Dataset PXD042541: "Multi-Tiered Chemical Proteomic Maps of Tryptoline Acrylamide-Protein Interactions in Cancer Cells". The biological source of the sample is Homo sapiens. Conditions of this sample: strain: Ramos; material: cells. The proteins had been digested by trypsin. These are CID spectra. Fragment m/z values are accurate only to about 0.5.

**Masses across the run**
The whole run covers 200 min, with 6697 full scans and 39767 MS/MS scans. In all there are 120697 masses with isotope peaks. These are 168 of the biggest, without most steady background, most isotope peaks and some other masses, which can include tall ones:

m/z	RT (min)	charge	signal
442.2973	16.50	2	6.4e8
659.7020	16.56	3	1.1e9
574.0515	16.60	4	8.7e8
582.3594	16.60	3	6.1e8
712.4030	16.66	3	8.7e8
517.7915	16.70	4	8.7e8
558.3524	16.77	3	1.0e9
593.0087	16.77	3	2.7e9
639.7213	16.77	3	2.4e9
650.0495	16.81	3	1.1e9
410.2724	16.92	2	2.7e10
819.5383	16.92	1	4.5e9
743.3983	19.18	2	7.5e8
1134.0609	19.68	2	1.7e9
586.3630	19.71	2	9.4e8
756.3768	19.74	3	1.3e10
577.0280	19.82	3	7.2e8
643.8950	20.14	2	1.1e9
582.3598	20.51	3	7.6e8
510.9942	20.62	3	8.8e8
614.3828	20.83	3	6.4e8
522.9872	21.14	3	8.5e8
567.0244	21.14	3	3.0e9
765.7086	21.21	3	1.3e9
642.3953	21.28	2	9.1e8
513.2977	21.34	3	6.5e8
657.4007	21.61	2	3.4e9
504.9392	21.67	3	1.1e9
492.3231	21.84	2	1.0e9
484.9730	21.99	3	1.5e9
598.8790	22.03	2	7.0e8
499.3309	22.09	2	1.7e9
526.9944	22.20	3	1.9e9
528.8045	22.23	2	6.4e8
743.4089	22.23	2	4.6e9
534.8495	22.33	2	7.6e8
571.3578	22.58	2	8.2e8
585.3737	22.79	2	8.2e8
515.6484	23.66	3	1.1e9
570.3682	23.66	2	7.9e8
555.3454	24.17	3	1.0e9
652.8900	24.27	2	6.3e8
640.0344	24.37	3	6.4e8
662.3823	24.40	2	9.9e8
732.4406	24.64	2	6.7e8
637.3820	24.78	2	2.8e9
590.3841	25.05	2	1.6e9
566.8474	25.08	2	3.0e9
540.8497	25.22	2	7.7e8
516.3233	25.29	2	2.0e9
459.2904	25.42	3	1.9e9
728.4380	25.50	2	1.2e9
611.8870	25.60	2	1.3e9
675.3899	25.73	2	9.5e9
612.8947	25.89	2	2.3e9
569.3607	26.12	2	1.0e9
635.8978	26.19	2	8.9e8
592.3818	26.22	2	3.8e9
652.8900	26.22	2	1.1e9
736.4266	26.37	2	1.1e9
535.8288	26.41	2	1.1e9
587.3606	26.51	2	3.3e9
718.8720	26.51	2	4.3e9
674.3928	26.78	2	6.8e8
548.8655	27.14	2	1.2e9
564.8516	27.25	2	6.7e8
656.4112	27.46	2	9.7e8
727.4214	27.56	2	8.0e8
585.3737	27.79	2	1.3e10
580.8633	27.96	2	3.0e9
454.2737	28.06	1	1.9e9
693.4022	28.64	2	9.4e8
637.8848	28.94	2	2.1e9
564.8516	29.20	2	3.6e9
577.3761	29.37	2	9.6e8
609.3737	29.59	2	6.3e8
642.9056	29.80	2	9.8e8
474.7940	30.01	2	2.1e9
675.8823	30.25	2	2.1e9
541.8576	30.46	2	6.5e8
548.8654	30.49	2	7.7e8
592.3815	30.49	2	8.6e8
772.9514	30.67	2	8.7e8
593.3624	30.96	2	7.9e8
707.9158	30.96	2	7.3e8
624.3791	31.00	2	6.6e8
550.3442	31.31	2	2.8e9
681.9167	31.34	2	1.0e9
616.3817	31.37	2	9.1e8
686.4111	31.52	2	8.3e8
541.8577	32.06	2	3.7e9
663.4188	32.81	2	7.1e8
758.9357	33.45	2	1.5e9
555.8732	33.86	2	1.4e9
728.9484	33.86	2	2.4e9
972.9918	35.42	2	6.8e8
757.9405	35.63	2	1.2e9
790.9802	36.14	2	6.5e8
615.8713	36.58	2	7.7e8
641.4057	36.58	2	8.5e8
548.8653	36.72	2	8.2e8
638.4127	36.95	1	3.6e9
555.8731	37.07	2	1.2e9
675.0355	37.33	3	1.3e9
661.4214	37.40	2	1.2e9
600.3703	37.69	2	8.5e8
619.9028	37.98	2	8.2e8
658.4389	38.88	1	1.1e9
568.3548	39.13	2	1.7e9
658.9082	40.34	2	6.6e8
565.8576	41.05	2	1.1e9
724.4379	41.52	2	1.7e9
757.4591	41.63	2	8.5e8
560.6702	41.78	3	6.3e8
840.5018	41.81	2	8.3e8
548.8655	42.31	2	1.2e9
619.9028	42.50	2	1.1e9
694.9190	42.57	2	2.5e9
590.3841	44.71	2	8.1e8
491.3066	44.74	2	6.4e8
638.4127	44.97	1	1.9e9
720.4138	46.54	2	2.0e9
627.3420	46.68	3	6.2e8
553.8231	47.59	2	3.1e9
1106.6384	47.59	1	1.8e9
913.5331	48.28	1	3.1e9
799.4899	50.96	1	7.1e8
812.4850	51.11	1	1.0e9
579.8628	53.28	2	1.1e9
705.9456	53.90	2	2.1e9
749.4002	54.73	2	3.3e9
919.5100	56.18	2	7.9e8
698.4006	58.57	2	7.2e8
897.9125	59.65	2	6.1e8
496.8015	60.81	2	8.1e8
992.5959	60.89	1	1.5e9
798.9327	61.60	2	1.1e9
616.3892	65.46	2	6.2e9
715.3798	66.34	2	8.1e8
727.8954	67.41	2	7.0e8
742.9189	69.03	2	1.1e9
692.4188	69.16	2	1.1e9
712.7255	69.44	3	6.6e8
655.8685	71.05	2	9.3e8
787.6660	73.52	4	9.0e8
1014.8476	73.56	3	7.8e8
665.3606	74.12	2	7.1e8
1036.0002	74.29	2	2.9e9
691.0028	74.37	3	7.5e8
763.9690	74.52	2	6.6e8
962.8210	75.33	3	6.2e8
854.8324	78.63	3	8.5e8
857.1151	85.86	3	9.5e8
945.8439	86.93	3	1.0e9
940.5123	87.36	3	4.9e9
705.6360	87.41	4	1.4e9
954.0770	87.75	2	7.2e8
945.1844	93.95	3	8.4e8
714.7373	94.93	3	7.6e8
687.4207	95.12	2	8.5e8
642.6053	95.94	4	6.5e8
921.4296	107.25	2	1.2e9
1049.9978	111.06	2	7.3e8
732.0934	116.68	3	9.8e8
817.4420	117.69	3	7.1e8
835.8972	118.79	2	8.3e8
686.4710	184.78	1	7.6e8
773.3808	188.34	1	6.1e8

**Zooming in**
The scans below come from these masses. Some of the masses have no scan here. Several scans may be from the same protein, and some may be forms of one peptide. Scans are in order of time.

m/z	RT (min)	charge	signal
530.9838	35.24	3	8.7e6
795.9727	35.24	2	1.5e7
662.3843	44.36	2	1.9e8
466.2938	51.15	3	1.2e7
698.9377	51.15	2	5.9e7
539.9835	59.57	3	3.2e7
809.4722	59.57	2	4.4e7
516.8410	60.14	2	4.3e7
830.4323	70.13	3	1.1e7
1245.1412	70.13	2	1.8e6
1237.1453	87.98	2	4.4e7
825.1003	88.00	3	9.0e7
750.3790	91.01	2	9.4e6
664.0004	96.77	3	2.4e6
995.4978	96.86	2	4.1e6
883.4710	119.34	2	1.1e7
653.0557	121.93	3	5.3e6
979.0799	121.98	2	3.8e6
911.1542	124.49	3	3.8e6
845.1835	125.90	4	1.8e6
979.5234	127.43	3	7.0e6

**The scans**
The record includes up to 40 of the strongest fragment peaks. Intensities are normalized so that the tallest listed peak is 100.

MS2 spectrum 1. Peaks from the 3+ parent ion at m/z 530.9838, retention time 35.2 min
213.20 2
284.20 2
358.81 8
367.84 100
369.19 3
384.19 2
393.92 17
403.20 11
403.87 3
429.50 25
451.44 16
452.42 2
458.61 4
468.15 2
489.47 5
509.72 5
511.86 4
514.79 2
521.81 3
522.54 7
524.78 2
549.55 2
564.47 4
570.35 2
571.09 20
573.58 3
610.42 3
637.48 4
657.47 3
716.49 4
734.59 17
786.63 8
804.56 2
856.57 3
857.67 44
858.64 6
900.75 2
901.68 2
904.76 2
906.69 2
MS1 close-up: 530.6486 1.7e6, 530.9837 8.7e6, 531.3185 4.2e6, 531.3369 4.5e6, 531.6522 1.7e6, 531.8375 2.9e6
Annotated peaks: 451.44 = y(1); 522.54 = y(2); 637.48 = y(3); 734.59 = y(4); 367.84 = y(4)(2+); 403.20 = y(5)(2+); 468.15 = y(6)(2+); 489.47 = b(2); 657.47 = b(4); 786.63 = b(5); 393.92 = b(5)(2+); 857.67 = b(6); 429.50 = b(6)(2+); 571.09 = b(9)(2+); 716.49 = y(4)-H2O; 452.42 = y(1) isotope; 858.64 = b(6) isotope
Candidate: [+304.2071]-IAPAEAPDAK[+304.2071]
Reliability: 0.99
From: Insulin-like growth factor 2 mRNA-binding protein 3 (IGF2BP3, O00425)

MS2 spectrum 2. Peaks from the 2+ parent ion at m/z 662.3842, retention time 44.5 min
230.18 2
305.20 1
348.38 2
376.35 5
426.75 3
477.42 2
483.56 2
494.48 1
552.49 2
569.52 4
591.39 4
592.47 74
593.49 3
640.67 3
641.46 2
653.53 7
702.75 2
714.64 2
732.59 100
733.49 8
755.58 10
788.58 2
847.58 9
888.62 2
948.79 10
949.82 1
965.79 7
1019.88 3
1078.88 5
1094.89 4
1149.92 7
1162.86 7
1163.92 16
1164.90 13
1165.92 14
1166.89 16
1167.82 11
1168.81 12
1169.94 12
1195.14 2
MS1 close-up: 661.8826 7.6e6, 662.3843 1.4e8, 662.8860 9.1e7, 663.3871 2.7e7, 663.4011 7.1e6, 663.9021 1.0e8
Annotated peaks: 569.52 = y(5); 732.59 = y(6); 847.58 = y(7); 948.79 = y(8); 376.35 = b(1); 477.42 = b(2); 592.47 = b(3); 755.58 = b(4); 965.79 = b(6); 1078.88 = b(7); 1149.92 = b(8); 552.49 = y(5)-NH3; 348.38 = a(1); 653.53 = precursor-H2O(2+); 593.49 = b(3) isotope; 733.49 = y(6) isotope; 949.82 = y(8) isotope
Candidate: [+304.2071]-ATDYPLIAR
Reliability: 0.99
From: Ras association domain-containing protein 2 (RASSF2, P50749)

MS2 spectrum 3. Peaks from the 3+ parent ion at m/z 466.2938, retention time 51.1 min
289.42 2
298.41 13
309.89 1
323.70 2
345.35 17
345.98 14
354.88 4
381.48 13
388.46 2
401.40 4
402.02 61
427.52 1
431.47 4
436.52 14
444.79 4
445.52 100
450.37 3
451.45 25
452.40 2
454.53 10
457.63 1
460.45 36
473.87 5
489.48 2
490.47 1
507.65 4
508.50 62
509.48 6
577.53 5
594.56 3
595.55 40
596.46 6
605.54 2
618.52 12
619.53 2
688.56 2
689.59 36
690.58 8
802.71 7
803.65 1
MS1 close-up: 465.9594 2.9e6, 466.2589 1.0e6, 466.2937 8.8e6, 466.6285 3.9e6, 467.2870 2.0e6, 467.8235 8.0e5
Annotated peaks: 451.45 = y(1); 508.50 = y(2); 595.55 = y(3); 298.41 = y(3)(2+); 354.88 = y(4)(2+); 489.48 = b(2); 618.52 = b(3); 689.59 = b(4); 345.35 = b(4)(2+); 802.71 = b(5); 402.02 = b(5)(2+); 445.52 = b(6)(2+); 473.87 = b(7)(2+); 577.53 = y(3)-H2O; 381.48 = y(5)-H2O(2+); 436.52 = b(6)-H2O(2+); 460.45 = precursor-H2O(3+); 452.40 = y(1) isotope; 509.48 = y(2) isotope; 596.46 = y(3) isotope; 619.53 = b(3) isotope; 803.65 = b(5) isotope
Candidate: [+304.2071]-AIEALSGK[+304.2071]
Reliability: 0.99
From: Insulin-like growth factor 2 mRNA-binding protein 3 (IGF2BP3, O00425)

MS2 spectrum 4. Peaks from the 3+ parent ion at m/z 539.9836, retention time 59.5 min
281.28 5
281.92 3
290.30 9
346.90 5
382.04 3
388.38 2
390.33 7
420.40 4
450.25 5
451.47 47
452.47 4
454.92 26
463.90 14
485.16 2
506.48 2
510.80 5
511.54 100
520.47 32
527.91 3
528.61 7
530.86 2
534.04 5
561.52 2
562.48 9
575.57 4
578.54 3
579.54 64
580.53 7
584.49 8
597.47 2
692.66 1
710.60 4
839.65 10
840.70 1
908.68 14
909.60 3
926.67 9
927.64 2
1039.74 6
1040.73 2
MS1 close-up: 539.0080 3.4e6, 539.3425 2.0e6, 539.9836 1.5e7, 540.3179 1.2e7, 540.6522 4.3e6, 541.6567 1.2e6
Annotated peaks: 451.47 = y(1); 579.54 = y(2); 290.30 = y(2)(2+); 692.66 = y(3); 346.90 = y(3)(2+); 390.33 = y(4)(2+); 908.68 = y(5); 511.54 = y(6)(2+); 597.47 = b(2); 710.60 = b(3); 839.65 = b(4); 420.40 = b(4)(2+); 926.67 = b(5); 463.90 = b(5)(2+); 1039.74 = b(6); 520.47 = b(6)(2+); 561.52 = y(2)-H2O; 562.48 = y(2)-NH3; 575.57 = b(7)-H2O(2+); 454.92 = y(5)(2+) or b(5)-H2O(2+); 452.47 = y(1) isotope; 580.53 = y(2) isotope; 840.70 = b(4) isotope; 909.60 = y(5) isotope; 927.64 = b(5) isotope; 1040.73 = b(6) isotope
Candidate: [+304.2071]-EYLESLQK[+304.2071]
Reliability: 0.99
From: Cell division cycle-associated 7-like protein (CDCA7L, Q96GN5)

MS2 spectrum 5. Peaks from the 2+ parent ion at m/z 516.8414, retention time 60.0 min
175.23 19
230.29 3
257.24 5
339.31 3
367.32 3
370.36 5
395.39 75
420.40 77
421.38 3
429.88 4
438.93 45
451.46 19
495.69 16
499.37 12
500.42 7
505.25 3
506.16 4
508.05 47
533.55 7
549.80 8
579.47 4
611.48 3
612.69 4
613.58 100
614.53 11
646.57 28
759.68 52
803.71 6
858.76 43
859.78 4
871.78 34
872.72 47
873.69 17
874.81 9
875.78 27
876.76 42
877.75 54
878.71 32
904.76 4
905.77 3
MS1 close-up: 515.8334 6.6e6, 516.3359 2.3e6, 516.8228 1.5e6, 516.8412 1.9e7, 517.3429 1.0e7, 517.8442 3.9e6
Annotated peaks: none made
Candidate: unidentified

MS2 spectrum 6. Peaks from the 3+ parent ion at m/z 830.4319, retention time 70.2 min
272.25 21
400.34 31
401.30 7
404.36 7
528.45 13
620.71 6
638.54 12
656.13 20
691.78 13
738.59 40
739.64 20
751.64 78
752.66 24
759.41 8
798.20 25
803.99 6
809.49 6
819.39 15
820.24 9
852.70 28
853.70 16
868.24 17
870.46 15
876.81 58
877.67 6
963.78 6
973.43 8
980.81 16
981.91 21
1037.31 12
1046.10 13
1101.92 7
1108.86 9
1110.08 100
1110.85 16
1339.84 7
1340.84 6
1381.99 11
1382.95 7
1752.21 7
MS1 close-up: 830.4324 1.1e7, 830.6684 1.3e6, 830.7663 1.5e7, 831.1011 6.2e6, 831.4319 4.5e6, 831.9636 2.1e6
Annotated peaks: 272.25 = y(2); 400.34 = y(3); 528.45 = y(4); 738.59 = y(6); 852.70 = y(7); 980.81 = y(8); 1108.86 = y(9); 404.36 = b(1); 638.54 = b(3); 751.64 = b(4); 963.78 = b(6); 656.13 = b(9)(2+); 1381.99 = b(10); 691.78 = b(10)(2+); 819.39 = b(12)(2+); 1752.21 = b(13); 876.81 = b(13)(2+); 981.91 = b(15)(2+); 401.30 = y(3) isotope; 739.64 = y(6) isotope; 752.66 = b(4) isotope; 853.70 = y(7) isotope; 1382.95 = b(10) isotope
Candidate: [+304.2071]-VAYIPDEM[+15.9949]AAQQNPLQQPR
Reliability: 0.99
From: Insulin-like growth factor 2 mRNA-binding protein 3 (IGF2BP3, O00425)

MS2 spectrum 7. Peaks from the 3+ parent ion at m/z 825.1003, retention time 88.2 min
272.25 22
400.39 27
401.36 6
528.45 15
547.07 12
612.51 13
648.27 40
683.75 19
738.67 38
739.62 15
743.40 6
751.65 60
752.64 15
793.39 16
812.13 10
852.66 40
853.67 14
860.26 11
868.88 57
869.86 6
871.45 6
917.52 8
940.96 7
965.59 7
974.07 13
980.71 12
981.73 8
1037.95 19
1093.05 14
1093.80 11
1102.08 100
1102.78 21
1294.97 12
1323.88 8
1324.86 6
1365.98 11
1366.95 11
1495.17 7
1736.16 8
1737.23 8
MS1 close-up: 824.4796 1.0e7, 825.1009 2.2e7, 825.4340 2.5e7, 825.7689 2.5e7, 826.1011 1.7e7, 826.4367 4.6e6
Against scan 6, this peptide measures about 15.99 Da lighter. Shared peaks include scan 6's b(4), y(2), y(3), y(4), y(6), y(7) and y(8). Moved by the same mass, divided by the ion's charge: that scan's b(9)(2+) to 648.27, b(10) to 1365.98, b(10)(2+) to 683.75, b(13) to 1736.16, b(13)(2+) to 868.88.
Annotated peaks: 272.25 = y(2); 400.39 = y(3); 528.45 = y(4); 738.67 = y(6); 852.66 = y(7); 980.71 = y(8); 751.65 = b(4); 547.07 = b(7)(2+); 612.51 = b(8)(2+); 1294.97 = b(9); 648.27 = b(9)(2+); 1365.98 = b(10); 683.75 = b(10)(2+); 1736.16 = b(13); 868.88 = b(13)(2+); 1037.95 = b(16)(2+); 401.36 = y(3) isotope; 739.62 = y(6) isotope; 752.64 = b(4) isotope; 853.67 = y(7) isotope; 981.73 = y(8) isotope; 1366.95 = b(10) isotope; 1737.23 = b(13) isotope
Candidate: [+304.2071]-VAYIPDEMAAQQNPLQQPR
Reliability: 0.99
From: Insulin-like growth factor 2 mRNA-binding protein 3 (IGF2BP3, O00425)

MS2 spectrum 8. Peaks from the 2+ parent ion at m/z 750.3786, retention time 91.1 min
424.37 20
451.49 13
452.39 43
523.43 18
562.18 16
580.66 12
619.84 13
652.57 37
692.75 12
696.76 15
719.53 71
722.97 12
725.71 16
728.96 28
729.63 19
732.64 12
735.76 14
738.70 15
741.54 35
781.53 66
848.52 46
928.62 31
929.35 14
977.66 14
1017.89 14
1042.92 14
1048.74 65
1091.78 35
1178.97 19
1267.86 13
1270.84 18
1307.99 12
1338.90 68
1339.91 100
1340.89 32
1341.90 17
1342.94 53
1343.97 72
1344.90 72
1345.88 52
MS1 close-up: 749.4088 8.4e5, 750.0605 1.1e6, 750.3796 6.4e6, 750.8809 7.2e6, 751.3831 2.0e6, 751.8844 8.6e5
Annotated peaks: 719.53 = y(5); 848.52 = y(6); 977.66 = y(7); 1048.74 = y(8); 452.39 = b(1); 523.43 = b(2); 652.57 = b(3); 781.53 = b(4); 928.62 = b(5); 1091.78 = b(6); 424.37 = a(1); 741.54 = precursor-H2O(2+)
Candidate: [+304.2071]-FAEEFYSFR
Reliability: 0.99
From: Cell division cycle-associated 7-like protein (CDCA7L, Q96GN5)

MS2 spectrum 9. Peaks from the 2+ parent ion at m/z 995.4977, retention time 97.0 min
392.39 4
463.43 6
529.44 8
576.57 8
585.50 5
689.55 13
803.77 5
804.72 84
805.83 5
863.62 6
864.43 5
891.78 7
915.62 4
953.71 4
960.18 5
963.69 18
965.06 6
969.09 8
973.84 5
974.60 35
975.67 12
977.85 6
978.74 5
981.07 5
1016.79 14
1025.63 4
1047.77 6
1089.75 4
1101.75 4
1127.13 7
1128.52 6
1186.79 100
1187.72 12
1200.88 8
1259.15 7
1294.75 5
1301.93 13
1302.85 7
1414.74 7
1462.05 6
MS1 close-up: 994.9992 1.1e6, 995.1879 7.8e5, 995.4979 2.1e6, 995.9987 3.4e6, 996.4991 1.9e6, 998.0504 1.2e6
Annotated peaks: 529.44 = y(4); 689.55 = y(5); 974.60 = y(7); 1089.75 = y(8); 1186.79 = y(9); 1414.74 = y(11); 392.39 = b(1); 463.43 = b(2); 576.57 = b(3); 804.72 = b(5); 1016.79 = b(7); 1301.93 = b(9); 1462.05 = b(10); 805.83 = b(5) isotope; 975.67 = y(7) isotope; 1187.72 = y(9) isotope; 1302.85 = b(9) isotope
Candidate: [+304.2071]-SALLDPDWVC[+57.0215]PPC[+57.0215]R
Reliability: 0.99
From: Cell division cycle-associated 7-like protein (CDCA7L, Q96GN5)

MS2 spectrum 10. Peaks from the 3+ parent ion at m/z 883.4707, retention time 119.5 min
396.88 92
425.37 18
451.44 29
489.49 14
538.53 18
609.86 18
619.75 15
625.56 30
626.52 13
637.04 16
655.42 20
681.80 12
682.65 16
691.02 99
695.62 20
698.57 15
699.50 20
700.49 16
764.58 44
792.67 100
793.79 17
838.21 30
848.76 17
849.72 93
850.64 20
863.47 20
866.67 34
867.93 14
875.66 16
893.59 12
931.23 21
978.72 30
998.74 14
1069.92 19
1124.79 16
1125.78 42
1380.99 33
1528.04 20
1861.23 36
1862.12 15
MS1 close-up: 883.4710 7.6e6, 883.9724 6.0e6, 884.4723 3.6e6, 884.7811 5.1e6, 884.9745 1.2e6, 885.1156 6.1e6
Annotated peaks: none made
Candidate: not identified

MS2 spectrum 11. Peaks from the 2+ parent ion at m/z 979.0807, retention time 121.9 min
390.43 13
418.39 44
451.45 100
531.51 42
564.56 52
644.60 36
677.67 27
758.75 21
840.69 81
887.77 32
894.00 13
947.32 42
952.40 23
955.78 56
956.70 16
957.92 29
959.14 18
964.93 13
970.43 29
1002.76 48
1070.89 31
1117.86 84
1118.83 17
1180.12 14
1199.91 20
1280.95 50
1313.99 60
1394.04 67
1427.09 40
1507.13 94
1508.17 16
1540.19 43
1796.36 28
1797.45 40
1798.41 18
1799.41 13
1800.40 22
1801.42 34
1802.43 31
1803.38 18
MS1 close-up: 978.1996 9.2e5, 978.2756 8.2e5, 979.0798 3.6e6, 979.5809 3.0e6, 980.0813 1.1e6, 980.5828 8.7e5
Annotated peaks: 451.45 = y(1); 564.56 = y(2); 677.67 = y(3); 840.69 = y(4); 955.78 = y(5); 1070.89 = y(6); 1199.91 = y(7); 1313.99 = y(8); 1427.09 = y(9); 1540.19 = y(10); 418.39 = b(1); 531.51 = b(2); 644.60 = b(3); 758.75 = b(4); 887.77 = b(5); 1002.76 = b(6); 1117.86 = b(7); 1280.95 = b(8); 1394.04 = b(9); 1507.13 = b(10); 390.43 = a(1); 970.43 = precursor-H2O(2+); 956.70 = y(5) isotope; 1118.83 = b(7) isotope; 1508.17 = b(10) isotope
Candidate: [+304.2071]-LLLNEDDYLIK[+304.2071]
Reliability: 0.99
From: Enhancer of polycomb homolog 2 (EPC2, Q52LR7)

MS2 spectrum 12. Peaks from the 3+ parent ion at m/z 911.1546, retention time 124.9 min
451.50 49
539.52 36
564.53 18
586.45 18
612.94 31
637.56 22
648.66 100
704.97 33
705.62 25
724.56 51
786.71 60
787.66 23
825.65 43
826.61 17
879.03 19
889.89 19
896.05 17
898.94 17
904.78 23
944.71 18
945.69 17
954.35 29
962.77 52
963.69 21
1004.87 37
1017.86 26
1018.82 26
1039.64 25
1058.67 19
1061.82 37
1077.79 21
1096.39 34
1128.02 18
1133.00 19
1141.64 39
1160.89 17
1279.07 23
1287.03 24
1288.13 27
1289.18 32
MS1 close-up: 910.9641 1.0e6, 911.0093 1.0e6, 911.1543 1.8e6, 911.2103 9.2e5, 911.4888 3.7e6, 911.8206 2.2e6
Annotated peaks: 451.50 = y(1); 637.56 = y(3); 724.56 = y(4); 825.65 = y(5); 962.77 = y(6); 1061.82 = y(7); 1160.89 = y(8); 1077.79 = b(7); 612.94 = b(8)(2+); 648.66 = b(9)(2+); 704.97 = b(10)(2+); 786.71 = b(11)(2+); 954.35 = b(14)(2+); 1004.87 = b(15)(2+); 944.71 = y(6)-H2O; 826.61 = y(5) isotope; 963.69 = y(6) isotope
Candidate: [+304.2071]-IENSAEEFALYVVHTSGEK[+304.2071]
Reliability: 0.90
From: Ras association domain-containing protein 2 (RASSF2, P50749)

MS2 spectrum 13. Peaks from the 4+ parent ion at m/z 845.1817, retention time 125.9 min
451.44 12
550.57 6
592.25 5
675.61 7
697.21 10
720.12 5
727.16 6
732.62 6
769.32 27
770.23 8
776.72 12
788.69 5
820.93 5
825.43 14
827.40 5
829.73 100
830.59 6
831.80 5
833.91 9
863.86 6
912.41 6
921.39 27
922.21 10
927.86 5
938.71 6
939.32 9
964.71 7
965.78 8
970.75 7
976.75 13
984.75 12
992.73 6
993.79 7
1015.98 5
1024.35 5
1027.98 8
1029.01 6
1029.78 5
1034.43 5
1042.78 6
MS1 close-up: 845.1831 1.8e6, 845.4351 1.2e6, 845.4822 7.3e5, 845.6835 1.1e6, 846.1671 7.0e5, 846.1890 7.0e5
Annotated peaks: 697.21 = y(9)(2+); 921.39 = y(13)(2+); 970.75 = y(14)(2+); 1027.98 = y(15)(2+); 675.61 = b(4); 788.69 = b(5); 984.75 = b(15)-H2O(2+)
Candidate: [+304.2071]-AVSIIEC[+57.0215]DMN[+0.9840]VDFDAPLGYK[+304.2071]EPER
Reliability: 0.30
Alternatives: [+304.2071]-AVSIIEC[+57.0215]DMNVDFDAPLGYK[+304.2071]EPER picked at isotope +1 (prob. 0.20)
A deamidated peptide is hard to tell from a heavier isotope of the unmodified one.
From: Ubiquitin recognition factor in ER-associated degradation protein 1 (UFD1, Q92890), if the peptide is right

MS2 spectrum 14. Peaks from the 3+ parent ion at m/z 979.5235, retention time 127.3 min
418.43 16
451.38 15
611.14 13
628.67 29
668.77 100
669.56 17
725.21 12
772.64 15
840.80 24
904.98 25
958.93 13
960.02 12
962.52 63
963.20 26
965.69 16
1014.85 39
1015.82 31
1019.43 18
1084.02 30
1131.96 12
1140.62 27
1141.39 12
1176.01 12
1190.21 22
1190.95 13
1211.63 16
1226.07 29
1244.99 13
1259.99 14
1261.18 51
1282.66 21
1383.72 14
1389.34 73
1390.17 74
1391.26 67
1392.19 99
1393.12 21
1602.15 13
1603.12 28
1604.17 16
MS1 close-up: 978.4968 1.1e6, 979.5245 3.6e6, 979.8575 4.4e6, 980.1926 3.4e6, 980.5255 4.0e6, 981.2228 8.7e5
Annotated peaks: 772.64 = y(7); 451.38 = y(8)(2+); 1014.85 = y(9); 1259.99 = y(22)(2+); 840.80 = y(22)(3+); 418.43 = b(1); 611.14 = b(8)(2+); 668.77 = b(9)(2+); 725.21 = b(10)(2+); 1015.82 = y(9) isotope
Candidate: [+304.2071]-ISSFRPVEDITEEDLENVAITVR
Reliability: 0.90
From: Cell division cycle-associated 7-like protein (CDCA7L, Q96GN5)

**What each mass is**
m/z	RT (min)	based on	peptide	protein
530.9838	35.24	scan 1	[+304.2071]-IAPAEAPDAK[+304.2071]	IGF2BP3
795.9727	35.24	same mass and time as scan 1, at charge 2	[+304.2071]-IAPAEAPDAK[+304.2071]	IGF2BP3
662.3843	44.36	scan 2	[+304.2071]-ATDYPLIAR	RASSF2
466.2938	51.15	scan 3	[+304.2071]-AIEALSGK[+304.2071]	IGF2BP3
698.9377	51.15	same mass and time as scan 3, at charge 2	[+304.2071]-AIEALSGK[+304.2071]	IGF2BP3
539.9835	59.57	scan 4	[+304.2071]-EYLESLQK[+304.2071]	CDCA7L
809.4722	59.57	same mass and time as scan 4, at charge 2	[+304.2071]-EYLESLQK[+304.2071]	CDCA7L
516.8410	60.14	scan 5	not assigned	-
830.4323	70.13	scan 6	[+304.2071]-VAYIPDEM[+15.9949]AAQQNPLQQPR	IGF2BP3
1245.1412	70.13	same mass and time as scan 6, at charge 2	[+304.2071]-VAYIPDEM[+15.9949]AAQQNPLQQPR	IGF2BP3
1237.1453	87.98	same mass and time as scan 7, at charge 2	[+304.2071]-VAYIPDEMAAQQNPLQQPR	IGF2BP3
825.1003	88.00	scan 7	[+304.2071]-VAYIPDEMAAQQNPLQQPR	IGF2BP3
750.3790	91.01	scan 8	[+304.2071]-FAEEFYSFR	CDCA7L
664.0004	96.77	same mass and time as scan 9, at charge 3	[+304.2071]-SALLDPDWVC[+57.0215]PPC[+57.0215]R	CDCA7L
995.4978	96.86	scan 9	[+304.2071]-SALLDPDWVC[+57.0215]PPC[+57.0215]R	CDCA7L
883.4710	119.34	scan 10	not assigned	-
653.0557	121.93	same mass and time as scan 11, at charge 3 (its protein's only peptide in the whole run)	[+304.2071]-LLLNEDDYLIK[+304.2071]	EPC2 (rests on one peptide)
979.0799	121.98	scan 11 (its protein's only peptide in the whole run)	[+304.2071]-LLLNEDDYLIK[+304.2071]	EPC2 (rests on one peptide)
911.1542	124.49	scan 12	[+304.2071]-IENSAEEFALYVVHTSGEK[+304.2071]	RASSF2
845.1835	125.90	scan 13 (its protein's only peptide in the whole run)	[+304.2071]-AVSIIEC[+57.0215]DMN[+0.9840]VDFDAPLGYK[+304.2071]EPER (only a guess)	UFD1, if the peptide is right (rests on one peptide)
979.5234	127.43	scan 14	[+304.2071]-ISSFRPVEDITEEDLENVAITVR	CDCA7L

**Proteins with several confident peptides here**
- Scans 1, 3, 6 and 7: 3 peptides of Insulin-like growth factor 2 mRNA-binding protein 3 (IGF2BP3, O00425). These scans cover residues 53-60, 151-169 and 441-450 of its 579 residues.
- Scans 2 and 12: 2 peptides of Ras association domain-containing protein 2 (RASSF2, P50749). These scans cover residues 214-232 and 237-245 of its 326 residues.
- Scans 4, 8, 9 and 14: 4 peptides of Cell division cycle-associated 7-like protein (CDCA7L, Q96GN5). These scans cover residues 293-301, 319-341, 394-407 and 441-448 of its 454 residues.